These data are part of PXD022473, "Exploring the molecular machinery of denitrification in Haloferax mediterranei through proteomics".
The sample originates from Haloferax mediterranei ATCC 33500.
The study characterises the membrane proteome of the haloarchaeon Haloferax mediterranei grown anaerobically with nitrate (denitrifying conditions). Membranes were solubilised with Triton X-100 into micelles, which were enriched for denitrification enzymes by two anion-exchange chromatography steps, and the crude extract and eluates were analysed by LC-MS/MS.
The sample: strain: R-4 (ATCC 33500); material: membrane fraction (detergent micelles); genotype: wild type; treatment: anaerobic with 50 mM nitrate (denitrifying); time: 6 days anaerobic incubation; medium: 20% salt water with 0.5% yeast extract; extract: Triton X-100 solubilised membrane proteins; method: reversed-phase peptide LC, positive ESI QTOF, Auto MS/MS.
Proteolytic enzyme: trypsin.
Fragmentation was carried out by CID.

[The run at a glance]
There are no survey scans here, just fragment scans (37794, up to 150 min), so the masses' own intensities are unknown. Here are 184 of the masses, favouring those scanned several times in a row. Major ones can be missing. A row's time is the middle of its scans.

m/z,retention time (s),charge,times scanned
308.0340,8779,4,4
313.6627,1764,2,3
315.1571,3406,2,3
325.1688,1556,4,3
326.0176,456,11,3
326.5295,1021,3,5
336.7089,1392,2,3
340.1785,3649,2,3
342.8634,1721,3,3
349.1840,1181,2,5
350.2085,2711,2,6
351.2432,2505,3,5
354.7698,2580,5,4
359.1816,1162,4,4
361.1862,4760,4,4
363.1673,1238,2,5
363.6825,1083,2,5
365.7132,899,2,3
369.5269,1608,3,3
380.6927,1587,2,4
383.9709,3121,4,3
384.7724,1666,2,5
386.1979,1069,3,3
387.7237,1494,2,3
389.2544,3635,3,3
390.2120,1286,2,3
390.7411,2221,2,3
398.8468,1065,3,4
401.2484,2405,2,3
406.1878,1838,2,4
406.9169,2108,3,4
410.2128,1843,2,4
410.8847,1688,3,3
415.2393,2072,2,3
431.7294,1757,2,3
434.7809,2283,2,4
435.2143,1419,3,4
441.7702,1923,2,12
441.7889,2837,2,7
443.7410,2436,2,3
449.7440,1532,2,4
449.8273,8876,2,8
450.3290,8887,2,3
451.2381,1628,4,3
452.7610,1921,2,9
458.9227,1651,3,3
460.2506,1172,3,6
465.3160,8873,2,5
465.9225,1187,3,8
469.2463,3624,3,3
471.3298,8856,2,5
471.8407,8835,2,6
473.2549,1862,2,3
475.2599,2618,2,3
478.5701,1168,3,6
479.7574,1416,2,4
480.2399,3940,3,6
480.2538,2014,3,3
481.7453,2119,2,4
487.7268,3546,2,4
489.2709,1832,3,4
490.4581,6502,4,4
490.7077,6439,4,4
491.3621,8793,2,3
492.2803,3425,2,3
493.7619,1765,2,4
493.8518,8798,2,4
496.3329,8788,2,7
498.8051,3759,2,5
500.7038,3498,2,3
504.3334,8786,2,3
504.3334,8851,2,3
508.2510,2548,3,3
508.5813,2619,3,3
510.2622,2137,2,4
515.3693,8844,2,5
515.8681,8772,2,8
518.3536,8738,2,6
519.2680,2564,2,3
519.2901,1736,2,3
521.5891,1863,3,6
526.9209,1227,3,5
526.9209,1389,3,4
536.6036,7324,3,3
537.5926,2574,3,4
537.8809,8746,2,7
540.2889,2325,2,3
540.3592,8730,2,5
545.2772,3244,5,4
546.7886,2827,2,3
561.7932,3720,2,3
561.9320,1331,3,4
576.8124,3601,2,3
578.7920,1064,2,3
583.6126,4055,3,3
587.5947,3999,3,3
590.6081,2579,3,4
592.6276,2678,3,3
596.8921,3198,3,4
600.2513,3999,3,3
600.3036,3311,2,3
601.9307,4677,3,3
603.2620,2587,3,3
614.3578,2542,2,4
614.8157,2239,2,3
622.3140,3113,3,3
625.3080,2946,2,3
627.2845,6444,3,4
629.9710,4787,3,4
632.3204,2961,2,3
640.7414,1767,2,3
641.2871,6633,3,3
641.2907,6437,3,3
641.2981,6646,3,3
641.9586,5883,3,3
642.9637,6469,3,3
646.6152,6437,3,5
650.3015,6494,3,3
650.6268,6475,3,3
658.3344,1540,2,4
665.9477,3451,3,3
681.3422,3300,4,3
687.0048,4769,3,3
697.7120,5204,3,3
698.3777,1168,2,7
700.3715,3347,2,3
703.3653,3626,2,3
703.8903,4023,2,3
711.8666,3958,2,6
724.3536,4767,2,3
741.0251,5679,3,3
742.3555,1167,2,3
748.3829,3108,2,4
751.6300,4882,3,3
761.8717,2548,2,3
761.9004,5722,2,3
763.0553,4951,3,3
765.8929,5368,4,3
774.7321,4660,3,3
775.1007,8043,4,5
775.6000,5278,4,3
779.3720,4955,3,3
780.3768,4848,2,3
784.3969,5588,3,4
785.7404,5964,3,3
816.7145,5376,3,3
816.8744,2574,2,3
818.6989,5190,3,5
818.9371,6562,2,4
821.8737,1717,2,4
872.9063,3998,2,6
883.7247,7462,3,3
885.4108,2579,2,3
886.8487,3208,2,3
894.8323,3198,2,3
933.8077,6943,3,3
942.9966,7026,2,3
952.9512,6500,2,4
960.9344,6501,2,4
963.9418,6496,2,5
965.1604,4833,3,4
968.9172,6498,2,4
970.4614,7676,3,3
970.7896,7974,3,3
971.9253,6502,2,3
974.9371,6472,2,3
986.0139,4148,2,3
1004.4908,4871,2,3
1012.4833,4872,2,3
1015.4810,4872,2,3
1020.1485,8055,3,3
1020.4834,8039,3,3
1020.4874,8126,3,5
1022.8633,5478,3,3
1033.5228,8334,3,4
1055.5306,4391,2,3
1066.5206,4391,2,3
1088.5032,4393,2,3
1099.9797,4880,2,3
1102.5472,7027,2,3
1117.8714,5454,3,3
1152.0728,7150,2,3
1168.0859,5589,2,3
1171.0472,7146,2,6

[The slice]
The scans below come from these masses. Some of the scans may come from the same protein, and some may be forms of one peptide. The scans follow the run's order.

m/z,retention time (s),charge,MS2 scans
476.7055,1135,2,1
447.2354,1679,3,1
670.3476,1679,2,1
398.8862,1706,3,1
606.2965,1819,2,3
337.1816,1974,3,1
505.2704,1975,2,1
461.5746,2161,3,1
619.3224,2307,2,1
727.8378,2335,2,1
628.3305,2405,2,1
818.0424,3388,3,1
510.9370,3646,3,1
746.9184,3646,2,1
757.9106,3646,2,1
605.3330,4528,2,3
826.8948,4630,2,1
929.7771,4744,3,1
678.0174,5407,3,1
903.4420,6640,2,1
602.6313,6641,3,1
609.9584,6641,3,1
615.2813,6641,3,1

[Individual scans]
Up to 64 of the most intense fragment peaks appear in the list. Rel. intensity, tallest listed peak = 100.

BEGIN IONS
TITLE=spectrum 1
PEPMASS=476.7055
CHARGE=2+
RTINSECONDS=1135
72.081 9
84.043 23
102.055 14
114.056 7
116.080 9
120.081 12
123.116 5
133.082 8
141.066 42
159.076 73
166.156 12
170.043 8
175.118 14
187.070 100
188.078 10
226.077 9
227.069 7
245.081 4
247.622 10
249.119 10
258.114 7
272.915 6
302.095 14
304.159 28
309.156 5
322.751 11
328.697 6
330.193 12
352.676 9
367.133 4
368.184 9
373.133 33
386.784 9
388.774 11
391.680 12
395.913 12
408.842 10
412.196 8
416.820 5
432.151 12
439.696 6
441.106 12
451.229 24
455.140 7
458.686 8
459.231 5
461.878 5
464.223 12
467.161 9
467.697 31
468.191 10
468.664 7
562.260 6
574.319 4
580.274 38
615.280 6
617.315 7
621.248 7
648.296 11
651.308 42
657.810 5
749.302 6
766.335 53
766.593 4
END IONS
Ions assigned:
y1 175.118
y2 304.159
y3 451.229
y4 580.274
y5 651.308
y6 766.335
b2 187.070
b3 302.095
b4 373.133
y4-H2O 562.260
y6-NH3 749.302
a2 159.076
parent-H2O²⁺ 467.697
parent-NH3²⁺ 468.191
immonium E-H2O 84.043
immonium E 102.055
immonium F 120.081
Match: GEDAEFER (0.99)
From: Dimethyl sulfoxide reductase (dmsA, I3R6N6)

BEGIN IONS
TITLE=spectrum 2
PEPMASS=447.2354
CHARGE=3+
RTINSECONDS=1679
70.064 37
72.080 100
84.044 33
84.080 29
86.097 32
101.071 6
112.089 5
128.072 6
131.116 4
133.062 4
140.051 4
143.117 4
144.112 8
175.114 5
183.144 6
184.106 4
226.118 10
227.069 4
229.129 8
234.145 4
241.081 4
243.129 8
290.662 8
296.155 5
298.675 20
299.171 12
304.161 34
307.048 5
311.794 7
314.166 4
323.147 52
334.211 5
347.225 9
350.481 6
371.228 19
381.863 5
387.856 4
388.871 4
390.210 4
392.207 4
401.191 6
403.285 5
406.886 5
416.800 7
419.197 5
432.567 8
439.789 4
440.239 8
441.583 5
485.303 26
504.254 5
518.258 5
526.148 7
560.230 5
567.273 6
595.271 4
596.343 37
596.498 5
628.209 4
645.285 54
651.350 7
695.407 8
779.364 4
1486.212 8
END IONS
Ions assigned:
y2 304.161
y3 419.197
y5 645.285
y5²⁺ 323.147
b3 371.228
b5 596.343
b5²⁺ 298.675
b6 695.407
internal PQ 226.118
immonium P 70.064
immonium V 72.080
immonium E-H2O 84.044
immonium K-NH3 84.080
immonium L/I 86.097
immonium Q 101.071
Match: KIEPQVPEDER (0.98)
From: Dimethyl sulfoxide reductase (dmsA, I3R6N6)

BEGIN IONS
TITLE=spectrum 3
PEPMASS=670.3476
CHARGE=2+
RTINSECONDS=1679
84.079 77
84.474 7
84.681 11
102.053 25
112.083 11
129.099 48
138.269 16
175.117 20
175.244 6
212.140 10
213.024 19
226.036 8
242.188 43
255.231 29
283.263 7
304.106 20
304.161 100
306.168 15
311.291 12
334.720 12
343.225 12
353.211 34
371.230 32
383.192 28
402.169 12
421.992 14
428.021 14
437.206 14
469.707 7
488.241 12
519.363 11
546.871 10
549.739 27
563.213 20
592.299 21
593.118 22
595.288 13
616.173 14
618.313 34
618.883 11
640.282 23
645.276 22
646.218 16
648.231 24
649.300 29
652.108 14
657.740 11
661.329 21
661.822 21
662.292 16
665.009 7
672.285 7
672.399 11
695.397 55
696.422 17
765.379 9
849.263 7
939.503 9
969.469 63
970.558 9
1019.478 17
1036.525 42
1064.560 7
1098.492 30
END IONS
Same neutral mass as scan 2, in a different charge state and at about the same time. The peaks in common include that scan's b3, b6, y2 and y5.
Ions assigned:
y1 175.117
y2 304.161
y5 645.276
y8 969.469
y9 1098.492
b2 242.188
b3 371.230
b6 695.397
b9 1036.525
y3-NH3 402.169
b3-H2O 353.211
b9-NH3 1019.478
parent-H2O²⁺ 661.329
parent-NH3²⁺ 661.822
immonium K-NH3 84.079
immonium E 102.053
Match: KIEPQVPEDER (0.99)
From: Dimethyl sulfoxide reductase (dmsA, I3R6N6)

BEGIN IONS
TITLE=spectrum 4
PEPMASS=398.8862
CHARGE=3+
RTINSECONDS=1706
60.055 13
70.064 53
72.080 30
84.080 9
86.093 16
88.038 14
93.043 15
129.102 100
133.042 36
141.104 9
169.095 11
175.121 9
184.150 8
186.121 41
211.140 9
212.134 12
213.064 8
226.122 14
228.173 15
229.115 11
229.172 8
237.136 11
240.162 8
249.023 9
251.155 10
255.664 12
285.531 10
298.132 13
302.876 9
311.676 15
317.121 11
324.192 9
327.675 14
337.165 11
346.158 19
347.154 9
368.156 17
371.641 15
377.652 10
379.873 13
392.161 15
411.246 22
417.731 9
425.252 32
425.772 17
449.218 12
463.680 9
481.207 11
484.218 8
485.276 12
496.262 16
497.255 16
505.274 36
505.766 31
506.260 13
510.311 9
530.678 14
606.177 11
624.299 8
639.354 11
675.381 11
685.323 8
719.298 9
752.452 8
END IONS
Ions assigned:
y1 175.121
y3 411.246
y4 510.311
y4²⁺ 255.664
y5 639.354
y6 752.452
y7²⁺ 425.252
y8²⁺ 505.274
b2 186.121
b3 346.158
b6 685.323
y8-H2O²⁺ 496.262
b2-NH3 169.095
internal PLEVHV 675.381
immonium P 70.064
immonium V 72.080
immonium K-NH3 84.080
immonium L/I 86.093
Match: GKC[Carbamidomethyl]PLEVHVR (0.99)
From: Dimethyl sulfoxide reductase (dmsA, I3R6N6)

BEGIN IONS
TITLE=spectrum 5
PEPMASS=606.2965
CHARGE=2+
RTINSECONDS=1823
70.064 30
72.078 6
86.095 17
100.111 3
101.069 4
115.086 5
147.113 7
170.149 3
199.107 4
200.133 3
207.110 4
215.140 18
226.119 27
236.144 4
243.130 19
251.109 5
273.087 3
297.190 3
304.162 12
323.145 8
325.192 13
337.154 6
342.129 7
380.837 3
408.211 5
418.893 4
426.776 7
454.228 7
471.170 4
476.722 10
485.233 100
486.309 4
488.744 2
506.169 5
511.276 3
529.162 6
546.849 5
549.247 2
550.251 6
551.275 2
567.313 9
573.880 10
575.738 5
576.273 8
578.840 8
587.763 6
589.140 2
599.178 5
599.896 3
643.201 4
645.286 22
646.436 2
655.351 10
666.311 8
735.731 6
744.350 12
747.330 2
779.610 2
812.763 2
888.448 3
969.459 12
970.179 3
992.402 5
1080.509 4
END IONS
Compared with scan 3, this peptide measures about 128.10 Da lighter. The peaks in common include scan 3's y2, y5 and y8. Shifted by that mass: scan 3's b3 to 243.130 (b2 here).
Ions assigned:
y2 304.162
y5 645.286
y5²⁺ 323.145
y6 744.350
y8 969.459
y8²⁺ 485.233
b2 243.130
b5 567.313
y8-NH3²⁺ 476.722
y9-H2O 1080.509
a2 215.140
internal PQ 226.119
internal PED 342.129
internal EPQV 454.228
internal PEDE 471.170
internal PQVPED 666.311
immonium P 70.064
immonium V 72.078
immonium L/I 86.095
immonium Q 101.069
Match: IEPQVPEDER (0.90)
From: Dimethyl sulfoxide reductase (dmsA, I3R6N6)

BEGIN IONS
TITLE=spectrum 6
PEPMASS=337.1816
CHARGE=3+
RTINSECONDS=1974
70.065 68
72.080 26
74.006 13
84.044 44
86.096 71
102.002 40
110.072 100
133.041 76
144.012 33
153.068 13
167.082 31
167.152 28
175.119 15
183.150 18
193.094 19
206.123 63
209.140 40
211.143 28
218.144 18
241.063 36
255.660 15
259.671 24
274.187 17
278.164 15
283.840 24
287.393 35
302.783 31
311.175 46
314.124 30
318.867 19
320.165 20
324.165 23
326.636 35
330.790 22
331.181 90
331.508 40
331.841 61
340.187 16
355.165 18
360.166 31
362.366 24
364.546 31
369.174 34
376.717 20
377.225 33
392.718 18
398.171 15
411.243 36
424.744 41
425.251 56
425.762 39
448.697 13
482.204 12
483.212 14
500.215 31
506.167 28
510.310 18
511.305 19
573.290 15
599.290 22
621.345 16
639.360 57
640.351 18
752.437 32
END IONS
Against scan 4, this peptide measures about 185.11 Da lighter. The peaks in common include that scan's y1, y3, y4, y4²⁺, y5, y6 and y7²⁺. Shifted by that mass: that scan's b6 to 500.215 (b4 here).
Ions assigned:
y1 175.119
y2 274.187
y3 411.243
y3²⁺ 206.123
y4 510.310
y4²⁺ 255.660
y5 639.360
y6 752.437
y6²⁺ 376.717
y7²⁺ 425.251
b4 500.215
b5 599.290
y5-H2O 621.345
y5-H2O²⁺ 311.175
b4-H2O 482.204
a1 133.041
parent-H2O³⁺ 331.181
parent-NH3³⁺ 331.508
internal PL-CO 183.150
internal PL 211.143
internal PLE 340.187
immonium P 70.065
immonium V 72.080
immonium E-H2O 84.044
immonium L/I 86.096
immonium H 110.072
Match: C[Carbamidomethyl]PLEVHVR (0.99)
From: Dimethyl sulfoxide reductase (dmsA, I3R6N6)

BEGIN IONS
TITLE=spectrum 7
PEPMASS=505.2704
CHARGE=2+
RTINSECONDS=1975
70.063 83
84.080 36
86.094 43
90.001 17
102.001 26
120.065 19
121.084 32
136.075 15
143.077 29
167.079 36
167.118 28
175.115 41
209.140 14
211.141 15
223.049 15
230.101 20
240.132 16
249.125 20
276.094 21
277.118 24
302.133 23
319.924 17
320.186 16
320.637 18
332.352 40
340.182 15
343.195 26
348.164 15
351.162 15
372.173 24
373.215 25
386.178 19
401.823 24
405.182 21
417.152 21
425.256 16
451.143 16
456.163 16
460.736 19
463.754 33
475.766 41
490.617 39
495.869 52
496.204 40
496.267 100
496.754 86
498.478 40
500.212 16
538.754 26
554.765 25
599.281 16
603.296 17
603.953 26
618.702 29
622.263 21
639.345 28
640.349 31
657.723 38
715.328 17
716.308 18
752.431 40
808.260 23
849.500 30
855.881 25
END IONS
Same neutral mass as scan 6, at another charge and at about the same time. Shared peaks include scan 6's b4, b5, y1, y5, y6 and y7²⁺.
Ions assigned:
y1 175.115
y5 639.345
y5²⁺ 320.186
y6 752.431
y7 849.500
y7²⁺ 425.256
b4 500.212
b5 599.281
parent-H2O²⁺ 496.267
parent-NH3²⁺ 496.754
internal PLE 340.182
immonium P 70.063
immonium L/I 86.094
Match: C[Carbamidomethyl]PLEVHVR (0.99)
From: Dimethyl sulfoxide reductase (dmsA, I3R6N6)

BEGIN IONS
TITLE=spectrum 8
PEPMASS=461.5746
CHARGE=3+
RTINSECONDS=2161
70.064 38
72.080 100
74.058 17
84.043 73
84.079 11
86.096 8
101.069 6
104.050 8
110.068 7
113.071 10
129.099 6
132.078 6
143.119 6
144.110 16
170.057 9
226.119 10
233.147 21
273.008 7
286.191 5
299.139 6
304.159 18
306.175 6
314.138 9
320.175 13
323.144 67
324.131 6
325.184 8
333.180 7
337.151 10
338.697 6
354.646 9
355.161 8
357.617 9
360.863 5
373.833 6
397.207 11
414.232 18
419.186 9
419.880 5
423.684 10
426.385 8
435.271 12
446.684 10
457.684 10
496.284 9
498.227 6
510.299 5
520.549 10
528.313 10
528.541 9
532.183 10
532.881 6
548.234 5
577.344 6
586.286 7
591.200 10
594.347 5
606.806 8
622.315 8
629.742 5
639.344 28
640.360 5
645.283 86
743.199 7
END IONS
Relative to scan 2, this peptide measures about 43.02 Da heavier. The peaks in common include scan 2's y2, y3, y5 and y5²⁺. Shifted by that mass, divided by the ion's charge: that scan's b5²⁺ to 320.175.
Ions assigned:
y2 304.159
y3 419.186
y4 548.234
y5 645.283
y5²⁺ 323.144
b3 414.232
b5 639.344
b5²⁺ 320.175
y5-H2O²⁺ 314.138
b3-NH3 397.207
b5-NH3 622.315
internal PQ 226.119
internal PQV 325.184
internal EPQ-H2O 337.151
internal EPQ 355.161
immonium P 70.064
immonium V 72.080
immonium E-H2O 84.043
immonium L/I 86.096
Match: K[Carbamyl]IEPQVPEDER (0.80) / [Carbamyl]-KIEPQVPEDER (0.05) / something unlisted (0.15)
Localization is not certain.
From: Dimethyl sulfoxide reductase (dmsA, I3R6N6)

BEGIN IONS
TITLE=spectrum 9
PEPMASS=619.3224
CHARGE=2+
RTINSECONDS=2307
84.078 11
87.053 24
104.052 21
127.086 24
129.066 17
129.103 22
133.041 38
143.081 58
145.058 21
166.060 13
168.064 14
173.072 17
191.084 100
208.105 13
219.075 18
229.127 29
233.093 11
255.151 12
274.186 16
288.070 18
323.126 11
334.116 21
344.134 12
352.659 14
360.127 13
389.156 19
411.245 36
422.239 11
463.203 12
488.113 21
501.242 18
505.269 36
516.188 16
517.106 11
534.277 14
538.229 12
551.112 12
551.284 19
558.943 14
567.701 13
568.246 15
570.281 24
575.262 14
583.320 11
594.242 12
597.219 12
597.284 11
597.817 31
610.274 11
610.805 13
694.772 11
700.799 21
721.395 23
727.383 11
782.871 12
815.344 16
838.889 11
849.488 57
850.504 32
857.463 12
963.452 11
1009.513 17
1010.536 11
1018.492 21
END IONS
Ions assigned: none made
Match: none found

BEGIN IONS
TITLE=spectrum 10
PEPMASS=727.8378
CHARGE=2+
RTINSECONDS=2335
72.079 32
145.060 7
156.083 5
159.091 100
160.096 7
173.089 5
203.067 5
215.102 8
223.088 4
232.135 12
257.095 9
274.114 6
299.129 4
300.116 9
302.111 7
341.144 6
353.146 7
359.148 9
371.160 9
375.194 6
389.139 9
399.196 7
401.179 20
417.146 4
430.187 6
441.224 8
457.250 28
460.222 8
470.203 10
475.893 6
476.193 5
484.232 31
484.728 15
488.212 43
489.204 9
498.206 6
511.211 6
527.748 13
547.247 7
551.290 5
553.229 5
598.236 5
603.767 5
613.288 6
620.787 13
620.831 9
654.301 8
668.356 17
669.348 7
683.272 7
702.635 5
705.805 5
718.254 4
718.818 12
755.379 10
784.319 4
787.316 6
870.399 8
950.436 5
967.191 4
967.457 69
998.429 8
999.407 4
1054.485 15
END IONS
Ions assigned:
y4 457.250
y7 755.379
y8 870.399
y9 967.457
y9²⁺ 484.232
y10 1054.485
y10²⁺ 527.748
y11²⁺ 620.787
b2 215.102
b3 401.179
b4 488.212
b7 787.316
b9 998.429
y9-NH3 950.436
b4-H2O 470.203
internal DS 203.067
internal SPD 300.116
internal DW 302.111
internal PDSPN 511.211
immonium V 72.079
immonium W 159.091
immonium W isotope 160.096
Match: VDWSPDSPNPQGR (0.99)
From: Dimethyl sulfoxide reductase (dmsA, I3R6N6)

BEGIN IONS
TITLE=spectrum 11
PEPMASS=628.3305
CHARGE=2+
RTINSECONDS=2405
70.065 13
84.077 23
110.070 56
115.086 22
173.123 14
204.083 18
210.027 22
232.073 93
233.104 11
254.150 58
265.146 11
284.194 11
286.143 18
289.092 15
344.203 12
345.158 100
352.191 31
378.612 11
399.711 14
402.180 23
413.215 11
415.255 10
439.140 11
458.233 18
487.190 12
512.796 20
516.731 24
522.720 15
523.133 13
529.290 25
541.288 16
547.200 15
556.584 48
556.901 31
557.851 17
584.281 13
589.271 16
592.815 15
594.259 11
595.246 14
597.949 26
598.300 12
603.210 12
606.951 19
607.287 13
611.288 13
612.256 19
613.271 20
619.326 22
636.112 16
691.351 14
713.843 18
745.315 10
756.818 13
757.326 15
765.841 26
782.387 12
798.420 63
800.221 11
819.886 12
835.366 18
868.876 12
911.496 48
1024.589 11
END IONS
Ions assigned:
y4 541.288
y7 798.420
y7²⁺ 399.711
y8 911.496
y9 1024.589
y9²⁺ 512.796
y10²⁺ 592.815
b2 232.073
b3 345.158
y5-NH3 611.288
a2 204.083
parent-H2O²⁺ 619.326
internal LLG 284.194
immonium H 110.070
Match: AC[Carbamidomethyl]LLGLSHTQR (0.99)
From: Dimethyl sulfoxide reductase (dmsA, I3R6N6)

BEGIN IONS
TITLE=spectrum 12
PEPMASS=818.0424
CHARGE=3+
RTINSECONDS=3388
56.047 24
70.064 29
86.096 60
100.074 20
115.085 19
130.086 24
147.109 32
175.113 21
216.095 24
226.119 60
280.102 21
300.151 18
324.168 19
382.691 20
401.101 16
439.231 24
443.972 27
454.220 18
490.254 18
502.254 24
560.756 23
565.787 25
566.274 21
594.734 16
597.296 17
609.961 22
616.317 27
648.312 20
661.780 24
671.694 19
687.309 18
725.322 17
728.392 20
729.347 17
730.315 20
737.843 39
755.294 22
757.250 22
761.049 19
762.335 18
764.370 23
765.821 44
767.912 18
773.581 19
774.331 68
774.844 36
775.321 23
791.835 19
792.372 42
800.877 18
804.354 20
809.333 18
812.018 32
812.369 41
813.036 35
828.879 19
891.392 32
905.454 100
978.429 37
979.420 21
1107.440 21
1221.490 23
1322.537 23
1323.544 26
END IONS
Ions assigned:
y6 762.335
y7 891.392
y8 978.429
y9 1107.440
y10 1221.490
y11 1322.537
y11²⁺ 661.780
y13²⁺ 774.331
b7 792.372
b8 905.454
b10²⁺ 565.787
b11²⁺ 616.317
b13²⁺ 737.843
y1-NH3 130.086
y13-NH3²⁺ 765.821
b13-NH3²⁺ 729.347
a7 764.370
parent-NH3³⁺ 812.369
internal PQ 226.119
immonium P 70.064
immonium L/I 86.096
y11 isotope 1323.544
Match: ITGHGYYLPQTNESEDWENAK (0.90)
From: Dimethyl sulfoxide reductase (dmsA, I3R6N6)

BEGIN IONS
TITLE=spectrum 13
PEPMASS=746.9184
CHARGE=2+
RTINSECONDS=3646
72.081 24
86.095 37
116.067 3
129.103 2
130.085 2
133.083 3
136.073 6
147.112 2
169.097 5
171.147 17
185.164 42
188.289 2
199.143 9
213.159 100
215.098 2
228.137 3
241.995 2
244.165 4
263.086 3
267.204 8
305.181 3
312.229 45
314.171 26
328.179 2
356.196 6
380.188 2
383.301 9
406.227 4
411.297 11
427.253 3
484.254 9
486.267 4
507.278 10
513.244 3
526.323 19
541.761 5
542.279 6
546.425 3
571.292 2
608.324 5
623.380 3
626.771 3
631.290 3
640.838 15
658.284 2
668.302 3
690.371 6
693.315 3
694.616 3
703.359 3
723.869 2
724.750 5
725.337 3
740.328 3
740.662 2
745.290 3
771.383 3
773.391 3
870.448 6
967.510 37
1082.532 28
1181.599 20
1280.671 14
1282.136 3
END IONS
Ions assigned:
y1 147.112
y3 305.181
y4 406.227
y5 507.278
y6 608.324
y7 771.383
y8 870.448
y9 967.510
y9²⁺ 484.254
y10 1082.532
y10²⁺ 541.761
y11 1181.599
y12 1280.671
y12²⁺ 640.838
y13²⁺ 690.371
b2 213.159
b3 312.229
b4 411.297
b5 526.323
b6 623.380
y1-H2O 129.103
y1-NH3 130.085
a2 185.164
a4 383.301
internal VV-CO 171.147
internal VV 199.143
internal VVD 314.171
immonium V 72.081
immonium L/I 86.095
immonium Y 136.073
Match: LVVVDPVYTTTASK (0.99)
From: Dimethyl sulfoxide reductase (dmsA, I3R6N6)

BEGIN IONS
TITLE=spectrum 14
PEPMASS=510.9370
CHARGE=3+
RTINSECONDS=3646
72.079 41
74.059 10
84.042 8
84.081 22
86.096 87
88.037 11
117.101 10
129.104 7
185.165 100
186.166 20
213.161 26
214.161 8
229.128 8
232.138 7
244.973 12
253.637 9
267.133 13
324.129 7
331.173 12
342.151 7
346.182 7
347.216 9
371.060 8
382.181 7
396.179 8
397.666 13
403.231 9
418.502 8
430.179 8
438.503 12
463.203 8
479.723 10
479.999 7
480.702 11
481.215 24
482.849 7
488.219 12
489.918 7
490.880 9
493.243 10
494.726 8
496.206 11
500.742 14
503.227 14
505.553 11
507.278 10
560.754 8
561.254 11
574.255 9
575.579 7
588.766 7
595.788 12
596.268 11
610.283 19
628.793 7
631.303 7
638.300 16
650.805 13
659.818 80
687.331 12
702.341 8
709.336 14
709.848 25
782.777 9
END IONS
Ions assigned: none made
Match: no peptide assigned

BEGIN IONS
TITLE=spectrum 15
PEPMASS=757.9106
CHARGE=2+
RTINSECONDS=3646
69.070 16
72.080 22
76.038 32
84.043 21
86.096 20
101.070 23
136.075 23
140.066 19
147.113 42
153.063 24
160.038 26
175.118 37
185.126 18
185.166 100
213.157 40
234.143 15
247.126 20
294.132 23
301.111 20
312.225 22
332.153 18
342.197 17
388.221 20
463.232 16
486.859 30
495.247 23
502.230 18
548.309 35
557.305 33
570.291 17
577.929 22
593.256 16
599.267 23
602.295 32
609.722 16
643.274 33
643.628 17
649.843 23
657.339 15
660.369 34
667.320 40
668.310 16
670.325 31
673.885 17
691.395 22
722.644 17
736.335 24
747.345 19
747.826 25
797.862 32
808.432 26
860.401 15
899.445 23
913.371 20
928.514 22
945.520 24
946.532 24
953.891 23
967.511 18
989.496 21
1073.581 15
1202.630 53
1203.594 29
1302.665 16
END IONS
Ions assigned: none made
Match: no reliable match

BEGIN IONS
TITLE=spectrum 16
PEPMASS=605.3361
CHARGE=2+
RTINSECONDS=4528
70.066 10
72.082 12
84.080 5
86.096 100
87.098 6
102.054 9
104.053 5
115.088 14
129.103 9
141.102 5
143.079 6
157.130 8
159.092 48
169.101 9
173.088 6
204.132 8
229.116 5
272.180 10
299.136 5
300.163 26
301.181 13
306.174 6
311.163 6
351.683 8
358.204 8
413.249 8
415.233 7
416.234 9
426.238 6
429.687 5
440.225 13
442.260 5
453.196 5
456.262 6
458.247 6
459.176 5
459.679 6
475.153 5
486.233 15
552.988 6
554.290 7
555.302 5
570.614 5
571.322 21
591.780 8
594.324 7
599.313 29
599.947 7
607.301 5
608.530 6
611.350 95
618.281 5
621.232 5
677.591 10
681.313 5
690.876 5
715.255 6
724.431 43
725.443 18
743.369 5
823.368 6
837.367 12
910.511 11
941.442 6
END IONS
Ions assigned:
y2 204.132
y3 301.181
y4 415.233
y6 611.350
y6²⁺ 306.174
y7 724.431
y8 910.511
b4 486.233
b5 599.313
y6-NH3 594.324
a5 571.322
internal DL 229.116
immonium P 70.066
immonium V 72.082
immonium K-NH3 84.080
immonium L/I 86.096
immonium W 159.092
immonium L/I isotope 87.098
Match: ADLWLPVNPGK (0.99)
From: Dimethyl sulfoxide reductase (dmsA, I3R6N6)

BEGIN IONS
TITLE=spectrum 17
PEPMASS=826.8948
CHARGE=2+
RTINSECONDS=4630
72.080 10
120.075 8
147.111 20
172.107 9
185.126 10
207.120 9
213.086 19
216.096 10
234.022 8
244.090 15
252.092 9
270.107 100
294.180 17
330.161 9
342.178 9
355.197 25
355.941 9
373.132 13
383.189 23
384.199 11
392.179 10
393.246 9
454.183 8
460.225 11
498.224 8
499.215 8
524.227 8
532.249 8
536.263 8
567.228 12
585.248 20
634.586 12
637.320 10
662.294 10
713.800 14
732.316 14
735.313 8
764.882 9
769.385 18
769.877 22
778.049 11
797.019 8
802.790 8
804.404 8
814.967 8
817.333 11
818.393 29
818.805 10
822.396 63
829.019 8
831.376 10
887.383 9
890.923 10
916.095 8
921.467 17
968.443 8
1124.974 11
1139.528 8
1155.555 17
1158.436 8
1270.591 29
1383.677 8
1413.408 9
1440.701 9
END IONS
Ions assigned:
y1 147.111
y2 294.180
y3 393.246
y5 637.320
y7 822.396
y8 921.467
y10 1155.555
y11 1270.591
y12 1383.677
y13 1440.701
y14²⁺ 769.385
b2 213.086
b3 270.107
b4 383.189
b5 498.224
b6 585.248
b7 732.316
b8 831.376
y7-H2O 804.404
a4 355.197
parent-NH3²⁺ 818.393
internal QD-CO 216.096
internal QD 244.090
internal QDE 373.132
immonium V 72.080
Match: DPGIDSFVGQDEVFK (0.99)
From: Dimethyl sulfoxide reductase (dmsA, I3R6N6)

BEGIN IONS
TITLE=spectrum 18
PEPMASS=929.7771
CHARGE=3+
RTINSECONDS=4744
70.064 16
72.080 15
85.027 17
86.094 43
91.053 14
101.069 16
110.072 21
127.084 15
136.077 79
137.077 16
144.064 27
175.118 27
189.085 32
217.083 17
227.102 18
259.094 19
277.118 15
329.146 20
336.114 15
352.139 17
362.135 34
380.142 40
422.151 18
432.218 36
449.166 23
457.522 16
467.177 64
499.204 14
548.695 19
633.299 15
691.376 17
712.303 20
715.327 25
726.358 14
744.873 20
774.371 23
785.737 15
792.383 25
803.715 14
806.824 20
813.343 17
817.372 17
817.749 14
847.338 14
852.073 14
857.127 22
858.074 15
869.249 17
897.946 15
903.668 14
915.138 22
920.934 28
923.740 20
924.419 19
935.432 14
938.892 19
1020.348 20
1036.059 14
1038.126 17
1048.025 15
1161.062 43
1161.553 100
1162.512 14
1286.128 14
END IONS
Ions assigned:
y1 175.118
y7 792.383
y20²⁺ 1048.025
y22²⁺ 1161.062
y24²⁺ 1286.128
b2 217.083
b3 380.142
b4 467.177
y7-H2O 774.371
b3-H2O 362.135
b4-H2O 449.166
a2 189.085
immonium P 70.064
immonium V 72.080
immonium L/I 86.094
immonium H 110.072
immonium Y 136.077
Match: DTYSPESVLFHAGSGNYGINSTVESR (0.60) / something unlisted (0.40)
From: Dimethyl sulfoxide reductase (dmsA, I3R6N6), if the peptide is right

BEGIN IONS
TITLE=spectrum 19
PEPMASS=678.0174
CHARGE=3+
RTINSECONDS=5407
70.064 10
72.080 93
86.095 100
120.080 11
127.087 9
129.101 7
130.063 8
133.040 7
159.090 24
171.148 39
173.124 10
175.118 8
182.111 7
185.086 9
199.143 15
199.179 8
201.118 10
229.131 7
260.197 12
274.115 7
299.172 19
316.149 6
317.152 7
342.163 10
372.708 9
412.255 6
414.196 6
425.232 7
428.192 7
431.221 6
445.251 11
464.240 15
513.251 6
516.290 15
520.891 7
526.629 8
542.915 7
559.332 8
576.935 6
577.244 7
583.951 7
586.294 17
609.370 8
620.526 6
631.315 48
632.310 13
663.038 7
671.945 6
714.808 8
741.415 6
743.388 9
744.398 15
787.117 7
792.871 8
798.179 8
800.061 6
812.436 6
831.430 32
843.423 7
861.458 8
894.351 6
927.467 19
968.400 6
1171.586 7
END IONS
Ions assigned:
y1 175.118
y4 445.251
y5 516.290
y6 631.315
y7 744.398
y7²⁺ 372.708
y8 831.430
y11 1171.586
y11²⁺ 586.294
b3 299.172
b4 412.255
b9 861.458
b9-H2O 843.423
internal SID 316.149
internal IDAN 414.196
internal PGWS 428.192
immonium P 70.064
immonium V 72.080
immonium L/I 86.095
immonium F 120.080
immonium W 159.090
Match: LANLFGGSTPGWSIDANVGR (0.99)
From: Dimethyl sulfoxide reductase (dmsA, I3R6N6)

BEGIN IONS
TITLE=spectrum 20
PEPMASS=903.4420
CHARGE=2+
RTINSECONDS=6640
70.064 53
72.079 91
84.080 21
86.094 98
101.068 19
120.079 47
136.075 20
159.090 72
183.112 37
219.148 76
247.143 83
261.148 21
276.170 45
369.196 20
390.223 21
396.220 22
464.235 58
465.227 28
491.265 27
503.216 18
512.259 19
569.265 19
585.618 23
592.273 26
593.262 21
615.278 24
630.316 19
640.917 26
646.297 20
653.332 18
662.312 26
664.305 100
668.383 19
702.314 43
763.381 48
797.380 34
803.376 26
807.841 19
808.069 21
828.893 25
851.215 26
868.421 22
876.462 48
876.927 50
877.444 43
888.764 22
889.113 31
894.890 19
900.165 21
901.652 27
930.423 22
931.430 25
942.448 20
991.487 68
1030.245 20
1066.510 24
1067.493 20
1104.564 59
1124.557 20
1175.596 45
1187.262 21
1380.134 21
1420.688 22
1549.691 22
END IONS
Ions assigned:
y2 276.170
y4 464.235
y5 593.262
y6 664.305
y7 763.381
y8 876.462
y9 991.487
y10 1104.564
y11 1175.596
y14²⁺ 803.376
b6 702.314
b8 930.423
y6-H2O 646.297
b2-H2O 183.112
b3-H2O 369.196
b7-H2O 797.380
b10-H2O 1124.557
immonium V 72.079
immonium L/I 86.094
immonium W 159.090
b8 isotope 931.430
Match: VTWDEALDLVAEGMTR (0.99)
From: Dimethyl sulfoxide reductase (dmsA, I3R6N6)

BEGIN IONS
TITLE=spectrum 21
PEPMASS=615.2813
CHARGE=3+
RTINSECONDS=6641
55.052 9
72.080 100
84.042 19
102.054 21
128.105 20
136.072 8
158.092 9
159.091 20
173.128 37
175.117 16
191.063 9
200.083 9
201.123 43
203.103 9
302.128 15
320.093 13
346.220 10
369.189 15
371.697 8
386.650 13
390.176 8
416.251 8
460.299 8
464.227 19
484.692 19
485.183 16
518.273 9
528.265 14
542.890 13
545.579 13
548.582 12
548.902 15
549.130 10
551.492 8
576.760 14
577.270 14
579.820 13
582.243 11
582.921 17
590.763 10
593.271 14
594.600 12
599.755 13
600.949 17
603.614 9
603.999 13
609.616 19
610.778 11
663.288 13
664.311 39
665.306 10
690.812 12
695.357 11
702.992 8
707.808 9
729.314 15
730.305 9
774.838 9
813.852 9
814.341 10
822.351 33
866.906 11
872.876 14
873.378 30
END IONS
Ions assigned:
y1 175.117
y4 464.227
y5 593.271
y6 664.311
y13²⁺ 729.314
y14²⁺ 822.351
y15²⁺ 872.876
b2 201.123
y1-NH3 158.092
y3-NH3 390.176
b3-H2O 369.189
a2 173.128
immonium V 72.080
immonium E 102.054
immonium W 159.091
y15²⁺ isotope 873.378
Match: VTWDEALDLVAEGMTR and a calcium ion in place of two protons (+37.947 Da), position not fixed by the fragments (0.40) / something unlisted (0.60)
From: Dimethyl sulfoxide reductase (dmsA, I3R6N6), if the peptide is right

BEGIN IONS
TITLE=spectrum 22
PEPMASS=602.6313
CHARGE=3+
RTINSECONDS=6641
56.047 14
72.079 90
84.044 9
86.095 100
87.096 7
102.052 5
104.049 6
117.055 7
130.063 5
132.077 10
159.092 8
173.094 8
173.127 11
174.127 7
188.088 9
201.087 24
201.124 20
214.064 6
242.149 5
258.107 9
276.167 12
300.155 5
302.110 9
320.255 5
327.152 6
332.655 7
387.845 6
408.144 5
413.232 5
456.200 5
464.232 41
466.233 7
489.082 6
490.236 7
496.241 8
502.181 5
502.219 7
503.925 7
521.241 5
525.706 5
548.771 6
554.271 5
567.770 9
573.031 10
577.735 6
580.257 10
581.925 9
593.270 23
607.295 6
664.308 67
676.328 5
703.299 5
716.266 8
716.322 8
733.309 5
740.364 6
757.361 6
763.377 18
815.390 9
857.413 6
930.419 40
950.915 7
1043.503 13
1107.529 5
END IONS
Same neutral mass as scan 20, at another charge and at about the same time. Recurring here: scan 20's b8, y2, y4, y5, y6 and y7.
Ions assigned:
y2 276.167
y4 464.232
y5 593.270
y6 664.308
y6²⁺ 332.655
y7 763.377
y9²⁺ 496.241
b2 201.124
b7 815.390
b8 930.419
b9 1043.503
a2 173.127
internal EA 201.087
internal AEG 258.107
internal ALD 300.155
internal WD 302.110
immonium V 72.079
immonium E-H2O 84.044
immonium L/I 86.095
immonium W 159.092
Match: VTWDEALDLVAEGMTR (0.99)
From: Dimethyl sulfoxide reductase (dmsA, I3R6N6)

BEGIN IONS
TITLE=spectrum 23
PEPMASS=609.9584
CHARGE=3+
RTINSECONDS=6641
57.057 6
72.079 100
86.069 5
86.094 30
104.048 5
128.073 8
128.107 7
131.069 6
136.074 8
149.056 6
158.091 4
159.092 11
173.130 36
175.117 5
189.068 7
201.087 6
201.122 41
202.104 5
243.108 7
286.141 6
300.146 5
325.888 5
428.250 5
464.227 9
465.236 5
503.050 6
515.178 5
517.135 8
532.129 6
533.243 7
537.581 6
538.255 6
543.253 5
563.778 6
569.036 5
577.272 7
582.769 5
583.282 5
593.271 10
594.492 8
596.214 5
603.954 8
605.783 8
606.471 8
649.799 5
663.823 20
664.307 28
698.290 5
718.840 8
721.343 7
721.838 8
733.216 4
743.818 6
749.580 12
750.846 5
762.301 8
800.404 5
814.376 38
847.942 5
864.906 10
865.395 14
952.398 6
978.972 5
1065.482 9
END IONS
Compared with scan 22, the neutral mass is about 21.98 Da heavier. Shared peaks include that scan's b2, y4, y5 and y6. Shifted by that mass: scan 22's b8 to 952.398, b9 to 1065.482.
Ions assigned:
y1 175.117
y4 464.227
y5 593.271
y6 664.307
y10²⁺ 563.778
y12²⁺ 663.823
y14²⁺ 814.376
y14³⁺ 543.253
y15²⁺ 864.906
b2 201.122
b8 952.398
b9 1065.482
y1-NH3 158.091
a2 173.130
parent-H2O³⁺ 603.954
internal GM 189.068
internal EA 201.087
immonium V 72.079
immonium L/I 86.094
immonium W 159.092
Match: VTWDEALDLVAEGMTR + a sodium ion in place of a proton (+21.982 Da) (site open) (0.90)
From: Dimethyl sulfoxide reductase (dmsA, I3R6N6)

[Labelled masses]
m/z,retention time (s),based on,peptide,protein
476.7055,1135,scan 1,GEDAEFER,dmsA
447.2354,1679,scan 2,KIEPQVPEDER,dmsA
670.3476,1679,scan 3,KIEPQVPEDER,dmsA
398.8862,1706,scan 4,GKC[Carbamidomethyl]PLEVHVR,dmsA
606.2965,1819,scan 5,IEPQVPEDER,dmsA
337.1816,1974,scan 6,C[Carbamidomethyl]PLEVHVR,dmsA
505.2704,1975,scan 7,C[Carbamidomethyl]PLEVHVR,dmsA
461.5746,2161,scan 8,K[Carbamyl]IEPQVPEDER (site uncertain),dmsA
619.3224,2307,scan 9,no label,-
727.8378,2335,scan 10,VDWSPDSPNPQGR,dmsA
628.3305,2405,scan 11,AC[Carbamidomethyl]LLGLSHTQR,dmsA
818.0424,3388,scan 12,ITGHGYYLPQTNESEDWENAK,dmsA
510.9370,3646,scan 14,no label,-
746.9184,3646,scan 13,LVVVDPVYTTTASK,dmsA
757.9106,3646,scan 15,no label,-
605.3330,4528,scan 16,ADLWLPVNPGK,dmsA
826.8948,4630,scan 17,DPGIDSFVGQDEVFK,dmsA
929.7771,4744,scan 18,DTYSPESVLFHAGSGNYGINSTVESR (uncertain),"dmsA, if the peptide is right"
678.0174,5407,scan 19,LANLFGGSTPGWSIDANVGR,dmsA
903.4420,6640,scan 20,VTWDEALDLVAEGMTR,dmsA
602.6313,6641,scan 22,VTWDEALDLVAEGMTR,dmsA
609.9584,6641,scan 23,VTWDEALDLVAEGMTR with a sodium ion in place of a proton (+21.982 Da); the site is not settled,dmsA
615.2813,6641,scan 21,VTWDEALDLVAEGMTR with a calcium ion in place of two protons (+37.947 Da) (unlocalised) (only a guess),"dmsA, if the peptide is right"

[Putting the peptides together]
- Scans 1, 2, 3, 4, 5, 6, 7, 8, 10, 11, 12, 13, 16, 17, 19, 20, 22 and 23: 13 peptides of Dimethyl sulfoxide reductase (dmsA, I3R6N6). These scans cover residues 46-60, 69-78, 84-94, 98-108, 122-158, 187-206, 211-231 and 262-286 of its 829 residues. Scans 18 and 21 may belong here too.